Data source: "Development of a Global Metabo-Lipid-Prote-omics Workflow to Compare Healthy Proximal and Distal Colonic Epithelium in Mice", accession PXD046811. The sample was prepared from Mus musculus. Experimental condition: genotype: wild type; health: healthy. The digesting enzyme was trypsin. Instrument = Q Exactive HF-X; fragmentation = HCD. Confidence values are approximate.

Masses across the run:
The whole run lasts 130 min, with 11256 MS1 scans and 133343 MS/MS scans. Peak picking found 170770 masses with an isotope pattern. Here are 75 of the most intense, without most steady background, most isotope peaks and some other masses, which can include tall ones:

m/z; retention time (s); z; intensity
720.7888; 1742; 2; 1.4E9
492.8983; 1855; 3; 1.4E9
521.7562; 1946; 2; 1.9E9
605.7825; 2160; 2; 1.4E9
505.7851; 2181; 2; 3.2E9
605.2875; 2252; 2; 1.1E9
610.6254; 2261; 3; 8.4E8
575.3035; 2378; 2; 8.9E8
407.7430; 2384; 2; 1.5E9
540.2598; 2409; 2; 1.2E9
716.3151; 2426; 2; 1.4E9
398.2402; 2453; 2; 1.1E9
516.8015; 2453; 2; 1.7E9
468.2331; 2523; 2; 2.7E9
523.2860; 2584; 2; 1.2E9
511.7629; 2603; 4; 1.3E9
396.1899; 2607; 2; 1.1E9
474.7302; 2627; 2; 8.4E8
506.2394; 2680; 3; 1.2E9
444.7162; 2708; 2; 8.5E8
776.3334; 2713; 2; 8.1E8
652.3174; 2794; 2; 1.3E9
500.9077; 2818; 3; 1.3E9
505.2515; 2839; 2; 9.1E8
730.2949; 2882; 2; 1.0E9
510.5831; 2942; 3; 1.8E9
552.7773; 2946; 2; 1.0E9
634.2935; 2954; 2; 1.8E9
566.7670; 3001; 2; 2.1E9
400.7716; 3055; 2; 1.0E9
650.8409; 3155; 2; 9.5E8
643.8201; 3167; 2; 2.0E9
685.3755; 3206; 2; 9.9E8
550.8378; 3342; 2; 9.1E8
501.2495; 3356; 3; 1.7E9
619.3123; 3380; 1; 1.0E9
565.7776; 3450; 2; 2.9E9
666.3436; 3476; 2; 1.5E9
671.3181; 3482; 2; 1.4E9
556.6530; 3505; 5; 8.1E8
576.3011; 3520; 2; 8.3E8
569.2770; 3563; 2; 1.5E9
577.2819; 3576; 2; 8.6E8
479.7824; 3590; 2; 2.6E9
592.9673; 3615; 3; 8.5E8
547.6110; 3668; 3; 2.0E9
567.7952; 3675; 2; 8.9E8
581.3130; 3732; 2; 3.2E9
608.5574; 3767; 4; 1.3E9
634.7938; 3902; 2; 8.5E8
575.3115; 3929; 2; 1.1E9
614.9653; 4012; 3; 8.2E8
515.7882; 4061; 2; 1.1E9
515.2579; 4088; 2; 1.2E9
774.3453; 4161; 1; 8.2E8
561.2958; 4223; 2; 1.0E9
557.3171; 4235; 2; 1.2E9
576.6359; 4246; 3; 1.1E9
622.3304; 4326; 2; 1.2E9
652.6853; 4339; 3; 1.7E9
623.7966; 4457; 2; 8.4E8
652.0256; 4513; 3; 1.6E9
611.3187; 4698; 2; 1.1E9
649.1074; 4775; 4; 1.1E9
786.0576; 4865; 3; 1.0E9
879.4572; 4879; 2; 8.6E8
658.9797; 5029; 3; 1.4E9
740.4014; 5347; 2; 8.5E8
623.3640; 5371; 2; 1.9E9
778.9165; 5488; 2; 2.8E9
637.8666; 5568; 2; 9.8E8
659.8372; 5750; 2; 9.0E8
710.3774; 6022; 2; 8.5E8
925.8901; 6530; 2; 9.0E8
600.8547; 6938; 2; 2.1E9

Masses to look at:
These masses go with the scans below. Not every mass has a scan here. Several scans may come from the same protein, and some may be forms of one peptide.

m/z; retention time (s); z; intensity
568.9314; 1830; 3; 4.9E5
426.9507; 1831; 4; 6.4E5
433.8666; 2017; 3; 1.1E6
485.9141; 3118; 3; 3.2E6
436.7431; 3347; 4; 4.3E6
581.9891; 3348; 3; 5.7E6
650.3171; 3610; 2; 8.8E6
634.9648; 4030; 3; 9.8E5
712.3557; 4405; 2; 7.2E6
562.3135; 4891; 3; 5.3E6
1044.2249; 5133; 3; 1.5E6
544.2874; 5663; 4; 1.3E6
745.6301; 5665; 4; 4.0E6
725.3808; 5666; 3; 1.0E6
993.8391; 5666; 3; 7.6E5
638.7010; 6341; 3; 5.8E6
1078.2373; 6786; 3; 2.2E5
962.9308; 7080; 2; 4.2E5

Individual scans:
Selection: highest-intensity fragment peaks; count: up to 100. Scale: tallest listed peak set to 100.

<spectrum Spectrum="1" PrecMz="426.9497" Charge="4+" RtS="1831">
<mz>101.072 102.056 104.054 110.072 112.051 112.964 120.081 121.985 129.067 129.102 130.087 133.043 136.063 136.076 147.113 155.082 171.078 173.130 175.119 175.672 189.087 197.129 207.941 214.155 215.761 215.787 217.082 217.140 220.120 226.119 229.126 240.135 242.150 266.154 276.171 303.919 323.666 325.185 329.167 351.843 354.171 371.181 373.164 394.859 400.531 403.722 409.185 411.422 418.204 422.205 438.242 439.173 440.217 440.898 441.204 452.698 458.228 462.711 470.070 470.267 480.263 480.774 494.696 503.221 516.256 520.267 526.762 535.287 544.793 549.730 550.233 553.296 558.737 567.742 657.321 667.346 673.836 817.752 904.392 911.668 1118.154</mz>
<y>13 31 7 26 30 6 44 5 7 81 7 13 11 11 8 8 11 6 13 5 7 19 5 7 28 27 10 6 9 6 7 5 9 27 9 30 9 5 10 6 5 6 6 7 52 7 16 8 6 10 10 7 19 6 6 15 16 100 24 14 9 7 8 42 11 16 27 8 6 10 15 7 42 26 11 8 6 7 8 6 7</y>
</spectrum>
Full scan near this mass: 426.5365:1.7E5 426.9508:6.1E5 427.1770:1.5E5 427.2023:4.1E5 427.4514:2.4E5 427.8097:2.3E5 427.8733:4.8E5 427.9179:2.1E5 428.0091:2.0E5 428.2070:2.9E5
Assignments: 147.113 -> y1 +K, 520.267 -> y4 +GC[+57.0215]R, 657.321 -> y5 +H, 329.167 -> y5^2, 409.185 -> y6^2 +C[+57.0215], 904.392 -> y7 +S, 452.698 -> y7^2, 503.221 -> y8^2 +T, 567.742 -> y9^2 +E, 242.150 -> b2 +QI, 458.228 -> b4 +ES, 129.102 -> y1-H2O, 130.087 -> y1-NH3, 558.737 -> y9-H2O^2, 354.171 -> b3-NH3, 440.217 -> b4-H2O, 441.204 -> b4-NH3, 553.296 -> b5-H2O, 101.072 -> a1, 214.155 -> a2, 102.056 -> imm. E, 110.072 -> imm. H, 133.043 -> imm. C(cam)
Potential peptides:
- QIESIETSC[+57.0215]HGC[+57.0215]RK (confidence 99%)

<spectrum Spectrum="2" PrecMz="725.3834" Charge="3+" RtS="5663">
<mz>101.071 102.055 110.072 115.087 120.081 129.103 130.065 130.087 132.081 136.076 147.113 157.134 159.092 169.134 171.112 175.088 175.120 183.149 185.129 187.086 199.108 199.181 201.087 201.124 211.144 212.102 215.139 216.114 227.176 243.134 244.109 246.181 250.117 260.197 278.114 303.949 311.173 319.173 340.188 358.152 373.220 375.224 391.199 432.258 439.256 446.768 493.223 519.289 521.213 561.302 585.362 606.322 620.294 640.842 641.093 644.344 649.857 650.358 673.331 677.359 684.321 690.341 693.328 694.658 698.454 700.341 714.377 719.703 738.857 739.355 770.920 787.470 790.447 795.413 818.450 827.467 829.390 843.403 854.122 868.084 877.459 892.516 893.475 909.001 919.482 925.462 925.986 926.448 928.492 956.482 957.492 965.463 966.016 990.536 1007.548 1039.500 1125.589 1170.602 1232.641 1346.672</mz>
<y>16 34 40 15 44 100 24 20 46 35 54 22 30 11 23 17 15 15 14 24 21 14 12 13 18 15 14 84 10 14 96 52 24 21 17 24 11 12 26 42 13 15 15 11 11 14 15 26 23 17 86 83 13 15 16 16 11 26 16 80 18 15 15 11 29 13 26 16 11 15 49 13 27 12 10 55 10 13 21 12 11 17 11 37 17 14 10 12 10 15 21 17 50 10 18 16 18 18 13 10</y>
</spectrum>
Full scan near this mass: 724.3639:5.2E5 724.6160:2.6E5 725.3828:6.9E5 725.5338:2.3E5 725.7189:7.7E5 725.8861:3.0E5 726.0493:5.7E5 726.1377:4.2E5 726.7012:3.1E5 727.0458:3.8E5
Assignments: 147.113 -> y1 +K, 246.181 -> y2 +V, 375.224 -> y3 +E, 585.362 -> y5 +PI, 698.454 -> y6 +L, 892.516 -> y8 +GH, 446.768 -> y8^2, 1007.548 -> y9 +D, 1170.602 -> y10 +Y, 649.857 -> y11^2 +K, 714.377 -> y12^2 +E, 770.920 -> y13^2 +L, 827.467 -> y14^2 +I, 909.001 -> y15^2 +Y, 966.016 -> y16^2 +N, 644.344 -> y16^3, 244.109 -> b2 +GW, 358.152 -> b3 +N, 521.213 -> b4 +Y, 738.857 -> b12^2, 129.103 -> y1-H2O, 130.087 -> y1-NH3, 990.536 -> y9-NH3, 640.842 -> y11-H2O^2, 818.450 -> y14-H2O^2, 957.492 -> y16-NH3^2, 956.482 -> b16-NH3^2, 216.114 -> a2, 493.223 -> a4, 719.703 -> precursor-NH3^3, 183.149 -> LP-CO internal, 199.181 -> IL-CO internal, 211.144 -> LP internal, 215.139 -> LE-CO internal, 227.176 -> IL internal, 243.134 -> LE internal, 250.117 -> NY-CO internal, 278.114 -> NY internal, 340.188 -> PIE internal, 391.199 -> NYI internal, 439.256 -> PIEV internal, 102.055 -> imm. E, 110.072 -> imm. H, 136.076 -> imm. Y, 159.092 -> imm. W, 739.355 -> b12^2 isotope
Potential peptides:
- GWNYILEKYDGHLPIEVK (confidence 99%)

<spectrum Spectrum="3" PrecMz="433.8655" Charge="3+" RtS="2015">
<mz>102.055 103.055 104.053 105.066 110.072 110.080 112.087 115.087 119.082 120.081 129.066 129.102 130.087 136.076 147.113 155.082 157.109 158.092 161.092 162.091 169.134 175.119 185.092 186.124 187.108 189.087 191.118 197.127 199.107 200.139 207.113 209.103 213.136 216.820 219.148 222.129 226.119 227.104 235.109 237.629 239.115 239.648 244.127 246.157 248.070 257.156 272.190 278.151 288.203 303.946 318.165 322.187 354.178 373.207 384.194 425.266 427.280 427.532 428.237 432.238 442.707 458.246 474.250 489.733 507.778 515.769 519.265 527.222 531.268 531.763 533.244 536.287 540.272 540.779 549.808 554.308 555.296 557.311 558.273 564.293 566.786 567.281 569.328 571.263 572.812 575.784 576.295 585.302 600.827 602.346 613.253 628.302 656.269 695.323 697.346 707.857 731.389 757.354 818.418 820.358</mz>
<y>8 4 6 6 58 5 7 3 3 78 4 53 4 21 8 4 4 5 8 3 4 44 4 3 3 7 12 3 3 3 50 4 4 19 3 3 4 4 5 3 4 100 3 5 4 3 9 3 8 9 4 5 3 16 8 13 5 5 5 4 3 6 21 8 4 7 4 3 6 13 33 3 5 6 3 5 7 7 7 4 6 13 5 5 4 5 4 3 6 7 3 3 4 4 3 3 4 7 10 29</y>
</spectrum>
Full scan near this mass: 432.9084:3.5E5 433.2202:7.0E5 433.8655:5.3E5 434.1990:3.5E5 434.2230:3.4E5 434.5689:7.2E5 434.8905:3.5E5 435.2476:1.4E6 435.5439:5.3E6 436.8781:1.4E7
Assignments: 175.119 -> y1 +R, 246.157 -> y2 +A, 474.250 -> y4 +PM, 237.629 -> y4^2, 602.346 -> y5 +K, 731.389 -> y6 +E, 818.418 -> y7 +S, 489.733 -> y8^2 +C[+57.0215], 533.244 -> y9^2 +S, 235.109 -> b2 +SF, 157.109 -> y1-H2O, 158.092 -> y1-NH3, 207.113 -> a2, 428.237 -> KPMA internal, 102.055 -> imm. E, 104.053 -> imm. M, 112.087 -> imm. R-NH3, 120.081 -> imm. F
Potential peptides:
- SFSC[+57.0215]SEKPMAR (confidence 99%)

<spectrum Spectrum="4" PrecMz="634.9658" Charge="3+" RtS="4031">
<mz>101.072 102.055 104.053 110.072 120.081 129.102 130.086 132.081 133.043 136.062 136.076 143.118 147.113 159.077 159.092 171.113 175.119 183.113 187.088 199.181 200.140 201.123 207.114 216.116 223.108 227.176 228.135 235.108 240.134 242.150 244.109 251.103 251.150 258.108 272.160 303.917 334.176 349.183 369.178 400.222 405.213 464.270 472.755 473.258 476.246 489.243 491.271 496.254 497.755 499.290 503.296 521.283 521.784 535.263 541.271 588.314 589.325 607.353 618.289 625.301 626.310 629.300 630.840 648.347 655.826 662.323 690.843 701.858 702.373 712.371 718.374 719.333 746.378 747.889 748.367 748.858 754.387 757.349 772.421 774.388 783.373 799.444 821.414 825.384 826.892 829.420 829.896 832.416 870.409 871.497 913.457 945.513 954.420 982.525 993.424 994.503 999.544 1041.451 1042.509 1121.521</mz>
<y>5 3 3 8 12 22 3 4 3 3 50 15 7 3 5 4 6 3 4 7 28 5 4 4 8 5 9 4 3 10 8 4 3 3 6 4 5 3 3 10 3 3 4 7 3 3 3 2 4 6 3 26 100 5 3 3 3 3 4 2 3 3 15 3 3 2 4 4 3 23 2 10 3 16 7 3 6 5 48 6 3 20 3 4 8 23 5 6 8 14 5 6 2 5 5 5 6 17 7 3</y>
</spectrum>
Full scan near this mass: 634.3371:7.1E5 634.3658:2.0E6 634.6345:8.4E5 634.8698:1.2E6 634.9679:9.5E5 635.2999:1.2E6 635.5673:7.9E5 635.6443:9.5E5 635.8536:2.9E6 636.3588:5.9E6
Assignments: 175.119 -> y1 +R, 349.183 -> y3 +SS, 535.263 -> y4 +W, 648.347 -> y5 +L, 993.424 -> y8 +DDD, 1121.521 -> y9 +K, 783.373 -> y13^2, 826.892 -> y14^2 +S, 870.409 -> y15^2 +S, 251.103 -> b2 +YS, 223.108 -> a2, 102.055 -> imm. E, 136.076 -> imm. Y, 159.092 -> imm. W
Potential peptides:
- YSSTETLKDDDLWSSR (confidence 90%)

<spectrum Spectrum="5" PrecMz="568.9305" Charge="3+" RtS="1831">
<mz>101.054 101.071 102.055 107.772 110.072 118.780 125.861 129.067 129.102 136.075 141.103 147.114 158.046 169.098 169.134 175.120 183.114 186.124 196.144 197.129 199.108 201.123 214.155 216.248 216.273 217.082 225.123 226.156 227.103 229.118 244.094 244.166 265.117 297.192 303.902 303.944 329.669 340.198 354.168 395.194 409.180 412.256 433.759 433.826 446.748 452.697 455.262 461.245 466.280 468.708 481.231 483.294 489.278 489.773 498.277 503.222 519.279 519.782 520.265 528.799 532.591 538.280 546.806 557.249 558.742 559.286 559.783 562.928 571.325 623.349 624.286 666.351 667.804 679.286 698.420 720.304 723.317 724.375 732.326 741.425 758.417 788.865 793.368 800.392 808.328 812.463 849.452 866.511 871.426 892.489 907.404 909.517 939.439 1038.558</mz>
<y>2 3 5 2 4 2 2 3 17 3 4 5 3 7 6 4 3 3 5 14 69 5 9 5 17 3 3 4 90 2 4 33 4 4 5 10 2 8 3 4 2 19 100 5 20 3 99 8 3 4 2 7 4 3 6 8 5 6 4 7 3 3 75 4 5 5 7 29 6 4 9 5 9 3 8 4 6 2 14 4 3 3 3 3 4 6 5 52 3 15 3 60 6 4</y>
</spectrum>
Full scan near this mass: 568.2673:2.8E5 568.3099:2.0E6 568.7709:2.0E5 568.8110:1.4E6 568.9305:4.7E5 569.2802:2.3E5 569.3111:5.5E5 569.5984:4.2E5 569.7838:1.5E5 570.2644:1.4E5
Same neutral mass as scan 1, at another charge and at about the same time. The peaks in common include scan 1's y1, y4, y6^2, y7^2 and y8^2.
Assignments: 147.114 -> y1 +K, 520.265 -> y4 +GC[+57.0215]R, 409.180 -> y6^2 +C[+57.0215]H, 452.697 -> y7^2 +S, 503.222 -> y8^2 +T, 624.286 -> y10^2 +IE, 667.804 -> y11^2 +S, 732.326 -> y12^2 +E, 788.865 -> y13^2 +I, 129.102 -> y1-H2O, 558.742 -> y9-H2O^2, 723.317 -> y12-H2O^2, 225.123 -> b2-NH3, 354.168 -> b3-NH3, 101.071 -> a1, 214.155 -> a2, 562.928 -> precursor-H2O^3, 102.055 -> imm. E, 110.072 -> imm. H
Potential peptides:
- QIESIETSC[+57.0215]HGC[+57.0215]RK (confidence 90%)

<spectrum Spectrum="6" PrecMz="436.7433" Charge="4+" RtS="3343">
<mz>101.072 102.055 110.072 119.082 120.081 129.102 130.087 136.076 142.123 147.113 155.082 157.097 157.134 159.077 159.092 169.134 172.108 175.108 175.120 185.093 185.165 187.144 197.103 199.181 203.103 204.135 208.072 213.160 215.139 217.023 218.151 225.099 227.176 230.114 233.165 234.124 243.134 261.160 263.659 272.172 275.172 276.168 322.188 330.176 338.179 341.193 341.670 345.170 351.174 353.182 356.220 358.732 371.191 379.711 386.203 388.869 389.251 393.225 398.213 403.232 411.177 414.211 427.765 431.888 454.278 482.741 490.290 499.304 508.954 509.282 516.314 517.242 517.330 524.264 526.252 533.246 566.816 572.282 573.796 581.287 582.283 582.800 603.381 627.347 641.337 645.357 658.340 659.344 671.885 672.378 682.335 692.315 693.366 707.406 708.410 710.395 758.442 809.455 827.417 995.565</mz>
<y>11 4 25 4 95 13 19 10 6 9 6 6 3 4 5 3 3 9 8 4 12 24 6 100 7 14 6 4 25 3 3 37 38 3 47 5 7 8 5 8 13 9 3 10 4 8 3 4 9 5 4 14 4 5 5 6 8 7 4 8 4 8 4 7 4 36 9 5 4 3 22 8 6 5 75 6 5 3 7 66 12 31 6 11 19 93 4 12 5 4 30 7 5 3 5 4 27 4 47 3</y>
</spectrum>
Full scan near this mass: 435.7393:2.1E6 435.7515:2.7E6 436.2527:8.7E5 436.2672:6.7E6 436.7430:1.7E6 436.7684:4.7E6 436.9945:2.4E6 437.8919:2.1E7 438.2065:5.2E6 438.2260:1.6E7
Assignments: 147.113 -> y1 +K, 204.135 -> y2 +G, 341.193 -> y3 +H, 454.278 -> y4 +L, 710.395 -> y6 +QQ, 995.565 -> y9 +SVV, 566.816 -> y10^2 +H, 671.885 -> y12^2 +PL, 707.406 -> y13^2 +A, 203.103 -> b2 +TT, 129.102 -> y1-H2O, 130.087 -> y1-NH3, 693.366 -> y6-NH3, 185.093 -> b2-H2O, 175.108 -> a2, 101.072 -> imm. Q, 110.072 -> imm. H
Potential peptides:
- TTQAPLHSVVQQLHGK (confidence 90%)
Probable co-eluting peptide: LLELQAGK (2+), giving 227.176 -> b2, 275.172 -> y3, 356.220 -> b3, 403.232 -> y4, 516.314 -> y5, 645.357 -> y6, 758.442 -> y7

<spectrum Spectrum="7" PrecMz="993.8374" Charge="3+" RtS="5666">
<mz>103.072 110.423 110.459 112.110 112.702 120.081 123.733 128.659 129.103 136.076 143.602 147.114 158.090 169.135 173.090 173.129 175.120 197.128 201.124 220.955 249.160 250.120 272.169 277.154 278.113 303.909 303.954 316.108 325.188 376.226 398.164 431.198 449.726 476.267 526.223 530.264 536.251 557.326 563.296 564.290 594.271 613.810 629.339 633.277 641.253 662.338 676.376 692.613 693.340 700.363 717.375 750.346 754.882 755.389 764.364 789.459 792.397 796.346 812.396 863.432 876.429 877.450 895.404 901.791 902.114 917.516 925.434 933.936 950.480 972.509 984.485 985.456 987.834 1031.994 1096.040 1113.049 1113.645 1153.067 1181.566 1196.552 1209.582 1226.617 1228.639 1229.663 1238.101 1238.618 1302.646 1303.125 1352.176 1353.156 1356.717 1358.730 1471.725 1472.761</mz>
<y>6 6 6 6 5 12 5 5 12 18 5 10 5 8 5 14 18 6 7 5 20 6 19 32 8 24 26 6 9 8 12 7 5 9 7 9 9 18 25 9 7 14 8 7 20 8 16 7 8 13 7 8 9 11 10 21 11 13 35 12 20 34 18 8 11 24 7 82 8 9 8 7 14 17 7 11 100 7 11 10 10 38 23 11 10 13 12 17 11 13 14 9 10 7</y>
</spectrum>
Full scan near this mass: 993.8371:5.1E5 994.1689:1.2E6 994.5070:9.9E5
Assignments: 175.120 -> y1 +R, 272.169 -> y2 +P, 476.267 -> y4 +GF, 563.296 -> y5 +S, 676.376 -> y6 +L, 789.459 -> y7 +L, 917.516 -> y8 +Q, 1113.645 -> y10 +PV, 557.326 -> y10^2, 1356.717 -> y12 +QD, 1471.725 -> y13 +D, 877.450 -> y16^2 +PGQ, 1113.049 -> y20^2, 1181.566 -> y21^2 +H, 1238.101 -> y22^2 +L, 1302.646 -> y23^2 +E, 1352.176 -> y24^2 +V, 901.791 -> y24^3, 277.154 -> b2 +LY, 376.226 -> b3 +V, 1226.617 -> b10, 613.810 -> b10^2, 662.338 -> b11^2 +P, 754.882 -> b13^2 +GQ, 812.396 -> b14^2 +D, 876.429 -> b15^2 +Q, 933.936 -> b16^2 +D, 1031.994 -> b18^2 +PV, 1096.040 -> b19^2 +Q, 158.090 -> y1-NH3, 1209.582 -> b10-NH3, 925.434 -> b16-NH3^2, 249.160 -> a2, 987.834 -> precursor-H2O^3, 169.135 -> PV-CO internal, 173.129 -> LS-CO internal, 197.128 -> PV internal, 201.124 -> LS internal, 325.188 -> PVQ internal, 398.164 -> PGQD internal, 526.223 -> PGQDQ internal, 641.253 -> PGQDQD internal, 120.081 -> imm. F, 136.076 -> imm. Y, 755.389 -> b13^2 isotope
Potential peptides:
- LYVELHRGEEPGQDQDPVQLLSGFPR (confidence 99%)

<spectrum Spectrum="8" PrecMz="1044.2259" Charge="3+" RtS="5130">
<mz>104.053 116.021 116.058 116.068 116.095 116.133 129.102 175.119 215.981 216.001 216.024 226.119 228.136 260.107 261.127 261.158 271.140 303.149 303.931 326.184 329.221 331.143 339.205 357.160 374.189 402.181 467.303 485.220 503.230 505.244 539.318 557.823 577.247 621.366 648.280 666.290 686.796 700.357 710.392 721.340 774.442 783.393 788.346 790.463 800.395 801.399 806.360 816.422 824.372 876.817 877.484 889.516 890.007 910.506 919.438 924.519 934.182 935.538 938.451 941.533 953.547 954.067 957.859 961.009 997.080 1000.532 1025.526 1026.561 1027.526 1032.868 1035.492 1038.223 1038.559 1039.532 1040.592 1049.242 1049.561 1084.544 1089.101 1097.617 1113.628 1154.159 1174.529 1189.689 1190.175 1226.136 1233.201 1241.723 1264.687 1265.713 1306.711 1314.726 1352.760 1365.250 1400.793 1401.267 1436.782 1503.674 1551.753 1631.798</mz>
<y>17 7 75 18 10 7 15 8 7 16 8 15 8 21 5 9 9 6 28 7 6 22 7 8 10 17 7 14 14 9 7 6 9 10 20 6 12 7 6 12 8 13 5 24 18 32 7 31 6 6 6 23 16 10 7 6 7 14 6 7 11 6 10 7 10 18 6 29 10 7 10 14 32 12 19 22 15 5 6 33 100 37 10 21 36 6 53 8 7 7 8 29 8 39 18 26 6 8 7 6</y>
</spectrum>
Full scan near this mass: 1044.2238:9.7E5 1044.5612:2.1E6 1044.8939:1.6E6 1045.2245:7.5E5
Assignments: 175.119 -> y1 +R, 774.442 -> y7, 1113.628 -> y10 +PIE, 1241.723 -> y11 +K, 621.366 -> y11^2, 790.463 -> y14^2 +PQL, 889.516 -> y16^2 +PT, 997.080 -> y18^2 +SK, 1040.592 -> y19^2 +S, 1097.617 -> y20^2 +N, 1154.159 -> y21^2 +L, 1189.689 -> y22^2 +A, 1233.201 -> y23^2 +S, 1314.726 -> y24^2 +Y, 1365.250 -> y25^2 +T, 957.859 -> y27^3 +AA, 260.107 -> b3 +GAM, 331.143 -> b4 +A, 402.181 -> b5 +A, 503.230 -> b6 +T, 666.290 -> b7 +Y, 824.372 -> b9 +SA, 1551.753 -> b16, 1089.101 -> y20-NH3^2, 485.220 -> b6-H2O, 648.280 -> b7-H2O, 806.360 -> b9-H2O, 919.438 -> b10-H2O, 1000.532 -> b20-H2O^2, 303.149 -> a4, 374.189 -> a5, 1038.223 -> precursor-H2O^3, 1038.559 -> precursor-NH3^3, 226.119 -> PQ internal, 228.136 -> LN internal, 339.205 -> PQL internal, 104.053 -> imm. M
Potential peptides:
- GAMAATYSALNSSKPTPQLKPIESSILAQR (confidence 99%)

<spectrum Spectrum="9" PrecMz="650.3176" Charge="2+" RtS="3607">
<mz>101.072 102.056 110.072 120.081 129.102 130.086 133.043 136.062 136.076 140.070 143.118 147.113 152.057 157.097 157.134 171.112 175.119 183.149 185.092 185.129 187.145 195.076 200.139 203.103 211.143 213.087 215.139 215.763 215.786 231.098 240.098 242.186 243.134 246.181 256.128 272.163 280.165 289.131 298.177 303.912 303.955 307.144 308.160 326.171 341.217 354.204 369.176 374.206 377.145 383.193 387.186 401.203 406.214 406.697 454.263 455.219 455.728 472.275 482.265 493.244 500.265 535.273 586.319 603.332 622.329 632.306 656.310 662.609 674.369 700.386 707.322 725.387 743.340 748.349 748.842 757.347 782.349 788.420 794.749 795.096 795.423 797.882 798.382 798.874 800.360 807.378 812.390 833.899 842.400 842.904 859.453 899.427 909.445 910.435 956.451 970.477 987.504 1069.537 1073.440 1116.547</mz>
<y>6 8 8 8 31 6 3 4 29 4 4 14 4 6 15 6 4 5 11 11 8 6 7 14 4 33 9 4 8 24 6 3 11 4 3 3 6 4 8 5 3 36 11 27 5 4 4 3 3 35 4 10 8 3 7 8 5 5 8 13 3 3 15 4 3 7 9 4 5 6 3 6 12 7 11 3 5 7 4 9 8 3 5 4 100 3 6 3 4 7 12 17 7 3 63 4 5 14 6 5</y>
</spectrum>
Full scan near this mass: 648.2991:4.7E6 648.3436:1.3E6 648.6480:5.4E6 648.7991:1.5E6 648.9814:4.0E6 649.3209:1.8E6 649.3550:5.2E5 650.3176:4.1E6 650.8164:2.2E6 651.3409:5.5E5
Assignments: 147.113 -> y1 +K, 307.144 -> y2 +C[+57.0215], 406.214 -> y3 +V, 493.244 -> y4 +S, 656.310 -> y5 +Y, 743.340 -> y6 +S, 800.360 -> y7 +G, 899.427 -> y8 +V, 956.451 -> y9 +G, 1069.537 -> y10 +I, 535.273 -> y10^2, 231.098 -> b2 +ET, 401.203 -> b4 +IG, 129.102 -> y1-H2O, 130.086 -> y1-NH3, 289.131 -> y2-H2O, 782.349 -> y7-H2O, 213.087 -> b2-H2O, 326.171 -> b3-H2O, 383.193 -> b4-H2O, 482.265 -> b5-H2O, 102.056 -> a1, 203.103 -> a2, 143.118 -> IG-CO internal, 157.097 -> GV internal, 171.112 -> IG internal, 187.145 -> TI-CO internal, 215.139 -> TI internal, 133.043 -> imm. C(cam), 136.076 -> imm. Y
Potential peptides:
- ETIGVGSYSVC[+57.0215]K (confidence 99%)
Probable co-eluting peptide: ALEQANGELEVK (2+), giving 185.129 -> b2, 246.181 -> y2, 674.369 -> y6, 788.420 -> y7, 859.453 -> y8, 1116.547 -> y10

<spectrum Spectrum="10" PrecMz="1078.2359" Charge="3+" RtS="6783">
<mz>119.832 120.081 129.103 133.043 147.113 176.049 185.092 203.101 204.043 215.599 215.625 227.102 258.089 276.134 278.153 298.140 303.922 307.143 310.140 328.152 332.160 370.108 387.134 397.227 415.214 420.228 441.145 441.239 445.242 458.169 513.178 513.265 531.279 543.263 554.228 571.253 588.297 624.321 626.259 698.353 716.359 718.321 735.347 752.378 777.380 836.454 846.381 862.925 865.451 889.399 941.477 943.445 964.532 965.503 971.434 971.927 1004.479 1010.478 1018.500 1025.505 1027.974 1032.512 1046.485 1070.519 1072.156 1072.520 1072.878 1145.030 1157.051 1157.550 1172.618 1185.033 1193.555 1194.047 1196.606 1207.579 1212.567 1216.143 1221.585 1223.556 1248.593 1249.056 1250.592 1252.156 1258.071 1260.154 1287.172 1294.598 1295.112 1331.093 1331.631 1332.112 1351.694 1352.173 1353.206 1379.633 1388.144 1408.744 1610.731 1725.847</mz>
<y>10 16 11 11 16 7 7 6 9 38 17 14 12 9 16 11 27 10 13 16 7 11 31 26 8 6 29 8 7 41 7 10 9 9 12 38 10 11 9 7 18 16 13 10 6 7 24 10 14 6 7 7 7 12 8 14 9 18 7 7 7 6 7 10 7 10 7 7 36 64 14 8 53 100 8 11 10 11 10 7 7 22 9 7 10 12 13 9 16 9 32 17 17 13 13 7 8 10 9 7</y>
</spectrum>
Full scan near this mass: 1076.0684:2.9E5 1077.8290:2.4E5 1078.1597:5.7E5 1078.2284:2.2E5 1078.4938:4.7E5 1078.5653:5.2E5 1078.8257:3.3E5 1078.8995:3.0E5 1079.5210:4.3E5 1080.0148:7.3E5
Assignments: 147.113 -> y1 +K, 307.143 -> y2 +C[+57.0215], 420.228 -> y3 +I, 624.321 -> y5 +GF, 752.378 -> y6 +Q, 865.451 -> y7 +I, 964.532 -> y8 +V, 862.925 -> y14^2, 1172.618 -> y20^2, 1216.143 -> y21^2 +S, 1287.172 -> y23^2 +AA, 1351.694 -> y24^2 +E, 203.101 -> b2 +TT, 531.279 -> b5 +SQL, 129.103 -> y1-H2O, 735.347 -> y6-NH3, 185.092 -> b2-H2O, 513.265 -> b5-H2O, 120.081 -> imm. F, 133.043 -> imm. C(cam)
Potential peptides:
- TTSQLEAASPLAKPLPMEQFQVIQGFIC[+57.0215]K (confidence 90%)

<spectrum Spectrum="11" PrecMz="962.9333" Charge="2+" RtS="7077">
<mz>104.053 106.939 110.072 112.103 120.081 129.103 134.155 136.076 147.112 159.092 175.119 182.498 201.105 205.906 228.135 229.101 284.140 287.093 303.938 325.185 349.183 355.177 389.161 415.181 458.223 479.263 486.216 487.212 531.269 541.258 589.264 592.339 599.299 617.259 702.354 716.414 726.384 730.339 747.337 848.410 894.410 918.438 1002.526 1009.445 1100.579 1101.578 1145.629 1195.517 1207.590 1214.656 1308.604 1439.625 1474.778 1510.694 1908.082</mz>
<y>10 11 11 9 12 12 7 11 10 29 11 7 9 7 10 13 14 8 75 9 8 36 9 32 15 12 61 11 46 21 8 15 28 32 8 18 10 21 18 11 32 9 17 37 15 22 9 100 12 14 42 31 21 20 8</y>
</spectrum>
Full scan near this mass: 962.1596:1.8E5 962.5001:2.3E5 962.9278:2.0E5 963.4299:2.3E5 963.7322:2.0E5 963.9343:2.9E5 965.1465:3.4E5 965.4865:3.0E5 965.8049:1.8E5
Assignments: 175.119 -> y1 +R, 531.269 -> y4 +PVC[+57.0215], 747.337 -> y6 +SE, 894.410 -> y7 +F, 1009.445 -> y8 +D, 1195.517 -> y9 +W, 1308.604 -> y10 +I, 1439.625 -> y11 +M, 1510.694 -> y12 +A, 229.101 -> b2 +MP, 415.181 -> b3 +W, 486.216 -> b4 +A, 617.259 -> b5 +M, 730.339 -> b6 +I, 589.264 -> y9-H2O^2, 201.105 -> a2, 458.223 -> a4, 284.140 -> PW internal, 355.177 -> PWA internal, 389.161 -> WAM internal, 599.299 -> PWAMI internal, 104.053 -> imm. M, 120.081 -> imm. F, 159.092 -> imm. W
Potential peptides:
- MPWAMIWDFSEPVC[+57.0215]R (confidence 99%)

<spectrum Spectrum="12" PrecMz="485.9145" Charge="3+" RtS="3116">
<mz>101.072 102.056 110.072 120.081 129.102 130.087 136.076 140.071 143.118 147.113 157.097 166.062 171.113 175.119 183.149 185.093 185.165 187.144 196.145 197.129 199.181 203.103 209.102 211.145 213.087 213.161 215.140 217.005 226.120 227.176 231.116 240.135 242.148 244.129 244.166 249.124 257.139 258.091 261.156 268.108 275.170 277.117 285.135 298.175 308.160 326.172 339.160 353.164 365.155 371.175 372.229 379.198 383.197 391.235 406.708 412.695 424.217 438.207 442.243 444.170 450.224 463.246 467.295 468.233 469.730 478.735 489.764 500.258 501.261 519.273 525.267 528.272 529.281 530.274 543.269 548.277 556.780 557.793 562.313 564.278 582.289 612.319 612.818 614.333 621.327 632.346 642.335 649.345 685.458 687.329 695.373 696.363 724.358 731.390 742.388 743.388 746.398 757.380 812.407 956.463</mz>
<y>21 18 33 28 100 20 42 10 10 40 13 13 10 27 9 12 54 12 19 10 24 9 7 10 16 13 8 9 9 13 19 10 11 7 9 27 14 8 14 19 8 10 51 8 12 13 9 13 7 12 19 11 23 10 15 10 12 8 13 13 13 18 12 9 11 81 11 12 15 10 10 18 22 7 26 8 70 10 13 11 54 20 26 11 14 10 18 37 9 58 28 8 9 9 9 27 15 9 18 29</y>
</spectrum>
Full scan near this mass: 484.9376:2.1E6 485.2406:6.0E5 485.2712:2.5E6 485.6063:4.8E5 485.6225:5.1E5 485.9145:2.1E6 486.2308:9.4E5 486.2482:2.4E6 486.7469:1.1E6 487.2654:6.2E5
Against scan 9, the neutral mass is about 156.10 Da heavier. Shifted by that mass: scan 9's y2 to 463.246 (y3 here), y3 to 562.313 (y4 here), y4 to 649.345 (y5 here), y5 to 812.407 (y6 here), y7 to 956.463 (y8 here).
Assignments: 175.119 -> y1 +R, 463.246 -> y3 +C[+57.0215]K, 562.313 -> y4 +V, 649.345 -> y5 +S, 812.407 -> y6 +Y, 406.708 -> y6^2, 450.224 -> y7^2 +S, 956.463 -> y8 +G, 478.735 -> y8^2, 528.272 -> y9^2 +V, 556.780 -> y10^2 +G, 469.730 -> y8-H2O^2, 213.087 -> b2-H2O, 326.172 -> b3-H2O, 383.197 -> b4-H2O, 102.056 -> a1, 203.103 -> a2, 226.120 -> VGS-H2O internal, 244.129 -> VGS internal, 136.076 -> imm. Y
Potential peptides:
- ETIGVGSYSVC[+57.0215]KR (confidence 99%)
Probable co-eluting peptide: EFLGTYNK (2+), giving 147.113 -> y1, 261.156 -> y2, 277.117 -> b2, 424.217 -> y3, 525.267 -> y4, 582.289 -> y5, 695.373 -> y6

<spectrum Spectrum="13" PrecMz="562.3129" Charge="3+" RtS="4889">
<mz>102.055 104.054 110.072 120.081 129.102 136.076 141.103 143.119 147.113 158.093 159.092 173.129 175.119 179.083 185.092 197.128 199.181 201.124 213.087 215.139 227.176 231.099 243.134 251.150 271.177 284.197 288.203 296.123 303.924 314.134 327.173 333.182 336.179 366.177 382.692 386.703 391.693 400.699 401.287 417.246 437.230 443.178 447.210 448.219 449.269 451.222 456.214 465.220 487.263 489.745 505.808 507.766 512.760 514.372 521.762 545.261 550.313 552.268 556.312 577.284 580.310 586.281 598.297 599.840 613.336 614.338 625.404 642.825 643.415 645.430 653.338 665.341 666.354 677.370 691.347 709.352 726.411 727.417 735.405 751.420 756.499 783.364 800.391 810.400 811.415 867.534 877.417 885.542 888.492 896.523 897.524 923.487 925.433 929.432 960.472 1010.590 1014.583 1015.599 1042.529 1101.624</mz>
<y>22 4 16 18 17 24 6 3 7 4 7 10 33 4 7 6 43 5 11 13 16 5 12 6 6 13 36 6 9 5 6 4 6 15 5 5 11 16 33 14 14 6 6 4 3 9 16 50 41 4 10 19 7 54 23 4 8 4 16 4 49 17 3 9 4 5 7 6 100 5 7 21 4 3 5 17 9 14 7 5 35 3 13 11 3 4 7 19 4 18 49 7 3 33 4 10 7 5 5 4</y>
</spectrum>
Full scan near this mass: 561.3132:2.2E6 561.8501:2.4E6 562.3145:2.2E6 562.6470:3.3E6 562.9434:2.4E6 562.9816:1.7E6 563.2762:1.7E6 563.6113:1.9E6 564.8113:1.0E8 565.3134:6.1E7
Assignments: 175.119 -> y1 +R, 288.203 -> y2 +L, 401.287 -> y3 +L, 514.372 -> y4 +I, 643.415 -> y5 +E, 756.499 -> y6 +I, 885.542 -> y7 +E, 1014.583 -> y8 +E, 1101.624 -> y9 +S, 599.840 -> y10^2 +P, 735.405 -> y12^2 +RD, 487.263 -> b4, 336.179 -> b6^2 +PS, 800.391 -> b7 +E, 400.699 -> b7^2, 929.432 -> b8 +E, 465.220 -> b8^2, 521.762 -> b9^2 +I, 586.281 -> b10^2 +E, 642.825 -> b11^2 +I, 158.093 -> y1-NH3, 271.177 -> y2-NH3, 625.404 -> y5-H2O, 867.534 -> y7-H2O, 653.338 -> b6-H2O, 327.173 -> b6-H2O^2, 783.364 -> b7-NH3, 391.693 -> b7-H2O^2, 456.214 -> b8-H2O^2, 512.760 -> b9-H2O^2, 577.284 -> b10-H2O^2, 556.312 -> precursor-H2O^3, 185.092 -> PS internal, 199.181 -> IL-CO internal, 213.087 -> DP internal, 215.139 -> EI-CO internal, 227.176 -> IL internal, 243.134 -> EI internal, 296.123 -> PSE-H2O internal, 314.134 -> PSE internal, 443.178 -> PSEE internal, 102.055 -> imm. E
Potential peptides:
- SKRDPSEEIEILLR (confidence 99%)

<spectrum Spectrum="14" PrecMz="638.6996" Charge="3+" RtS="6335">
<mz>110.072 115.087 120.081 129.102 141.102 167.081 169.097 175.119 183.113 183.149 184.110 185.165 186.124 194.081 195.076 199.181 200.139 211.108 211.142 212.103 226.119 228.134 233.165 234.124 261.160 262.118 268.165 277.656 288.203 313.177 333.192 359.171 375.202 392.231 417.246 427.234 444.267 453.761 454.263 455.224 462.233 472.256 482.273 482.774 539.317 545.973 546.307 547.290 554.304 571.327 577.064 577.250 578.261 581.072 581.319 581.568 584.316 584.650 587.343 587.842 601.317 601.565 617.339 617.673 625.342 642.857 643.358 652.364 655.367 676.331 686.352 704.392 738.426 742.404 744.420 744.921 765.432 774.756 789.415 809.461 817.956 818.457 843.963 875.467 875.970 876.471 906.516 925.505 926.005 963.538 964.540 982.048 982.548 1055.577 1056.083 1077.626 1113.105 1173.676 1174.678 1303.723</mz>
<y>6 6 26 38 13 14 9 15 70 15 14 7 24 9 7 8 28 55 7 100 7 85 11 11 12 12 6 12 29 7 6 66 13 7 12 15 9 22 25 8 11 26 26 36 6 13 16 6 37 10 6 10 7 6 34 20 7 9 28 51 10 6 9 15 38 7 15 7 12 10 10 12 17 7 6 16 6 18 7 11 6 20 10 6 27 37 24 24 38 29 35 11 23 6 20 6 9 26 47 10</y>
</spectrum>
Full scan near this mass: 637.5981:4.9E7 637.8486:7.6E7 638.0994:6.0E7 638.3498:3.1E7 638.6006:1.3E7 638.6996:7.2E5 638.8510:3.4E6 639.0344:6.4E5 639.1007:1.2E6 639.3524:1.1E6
Assignments: nothing assigned
Potential peptides: unidentified

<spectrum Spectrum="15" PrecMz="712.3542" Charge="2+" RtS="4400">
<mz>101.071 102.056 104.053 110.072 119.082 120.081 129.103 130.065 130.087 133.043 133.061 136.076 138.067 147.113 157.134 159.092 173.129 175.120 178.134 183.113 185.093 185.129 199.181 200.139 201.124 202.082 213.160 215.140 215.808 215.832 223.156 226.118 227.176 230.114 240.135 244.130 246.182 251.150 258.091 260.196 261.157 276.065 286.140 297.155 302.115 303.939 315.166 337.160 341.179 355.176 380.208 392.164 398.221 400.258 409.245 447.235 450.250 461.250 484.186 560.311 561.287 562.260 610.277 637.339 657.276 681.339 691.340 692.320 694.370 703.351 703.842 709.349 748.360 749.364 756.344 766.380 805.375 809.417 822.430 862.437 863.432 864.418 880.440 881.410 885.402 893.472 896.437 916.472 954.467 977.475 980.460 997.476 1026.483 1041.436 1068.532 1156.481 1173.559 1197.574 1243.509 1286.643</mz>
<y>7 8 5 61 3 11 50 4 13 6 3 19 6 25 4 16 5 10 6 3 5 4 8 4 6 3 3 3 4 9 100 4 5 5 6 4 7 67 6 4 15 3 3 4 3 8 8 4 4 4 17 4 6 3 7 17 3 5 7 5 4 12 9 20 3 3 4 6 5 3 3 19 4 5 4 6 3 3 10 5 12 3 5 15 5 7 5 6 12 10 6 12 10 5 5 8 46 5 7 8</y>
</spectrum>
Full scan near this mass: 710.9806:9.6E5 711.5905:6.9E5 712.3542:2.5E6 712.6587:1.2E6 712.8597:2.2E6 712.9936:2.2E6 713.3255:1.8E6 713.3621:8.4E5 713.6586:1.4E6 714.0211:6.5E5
Assignments: 147.113 -> y1 +K, 261.157 -> y2 +N, 447.235 -> y3 +W, 562.260 -> y4 +D, 863.432 -> y7 +STI, 1026.483 -> y8 +Y, 1173.559 -> y9 +F, 1286.643 -> y10 +I, 251.150 -> b2 +HI, 398.221 -> b3 +F, 561.287 -> b4 +Y, 749.364 -> b6 +ST, 862.437 -> b7 +I, 977.475 -> b8 +D, 129.103 -> y1-H2O, 130.087 -> y1-NH3, 244.130 -> y2-NH3, 380.208 -> b3-H2O, 223.156 -> a2, 703.351 -> precursor-H2O^2, 703.842 -> precursor-NH3^2, 215.140 -> TI internal, 302.115 -> DW internal, 110.072 -> imm. H, 120.081 -> imm. F, 136.076 -> imm. Y, 159.092 -> imm. W
Potential peptides:
- HIFYSTIDWNK (confidence 99%)

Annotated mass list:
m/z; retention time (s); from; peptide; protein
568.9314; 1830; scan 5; QIESIETSC[+57.0215]HGC[+57.0215]RK; Rnf114
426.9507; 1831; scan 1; QIESIETSC[+57.0215]HGC[+57.0215]RK; Rnf114
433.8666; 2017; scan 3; SFSC[+57.0215]SEKPMAR; Arhgef17
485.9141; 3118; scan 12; ETIGVGSYSVC[+57.0215]KR; Rps6ka1
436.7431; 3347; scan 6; TTQAPLHSVVQQLHGK; Rps6ka1
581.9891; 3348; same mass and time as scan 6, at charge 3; TTQAPLHSVVQQLHGK; Rps6ka1
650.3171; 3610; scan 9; ETIGVGSYSVC[+57.0215]K; Rps6ka1
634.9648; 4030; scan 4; YSSTETLKDDDLWSSR; Arhgef17
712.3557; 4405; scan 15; HIFYSTIDWNK; Rps6ka1
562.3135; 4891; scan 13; SKRDPSEEIEILLR; Rps6ka1 (or a close relative)
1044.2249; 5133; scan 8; GAMAATYSALNSSKPTPQLKPIESSILAQR; Rps6ka1
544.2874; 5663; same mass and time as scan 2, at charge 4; GWNYILEKYDGHLPIEVK; Nampt
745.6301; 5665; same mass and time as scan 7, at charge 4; LYVELHRGEEPGQDQDPVQLLSGFPR; Ubxn1
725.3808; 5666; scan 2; GWNYILEKYDGHLPIEVK; Nampt
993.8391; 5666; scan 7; LYVELHRGEEPGQDQDPVQLLSGFPR; Ubxn1
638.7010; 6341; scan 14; unassigned; -
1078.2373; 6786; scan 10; TTSQLEAASPLAKPLPMEQFQVIQGFIC[+57.0215]K; Pald1
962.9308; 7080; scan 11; MPWAMIWDFSEPVC[+57.0215]R; Irf2bpl

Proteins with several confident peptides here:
- Scans 3 and 4: 2 peptides of Rho guanine nucleotide exchange factor 17 (Arhgef17, Q80U35). These scans cover residues 387-402 and 538-548 of its 2057 residues.
- Scans 6, 8, 9, 12, 13 and 15: 6 peptides of Ribosomal protein S6 kinase alpha-1 (Rps6ka1, P18653). These scans cover residues 307-317, 384-399, 411-423, 441-454 and 685-714 of its 724 residues. 1 of the peptides could also come from a close relative.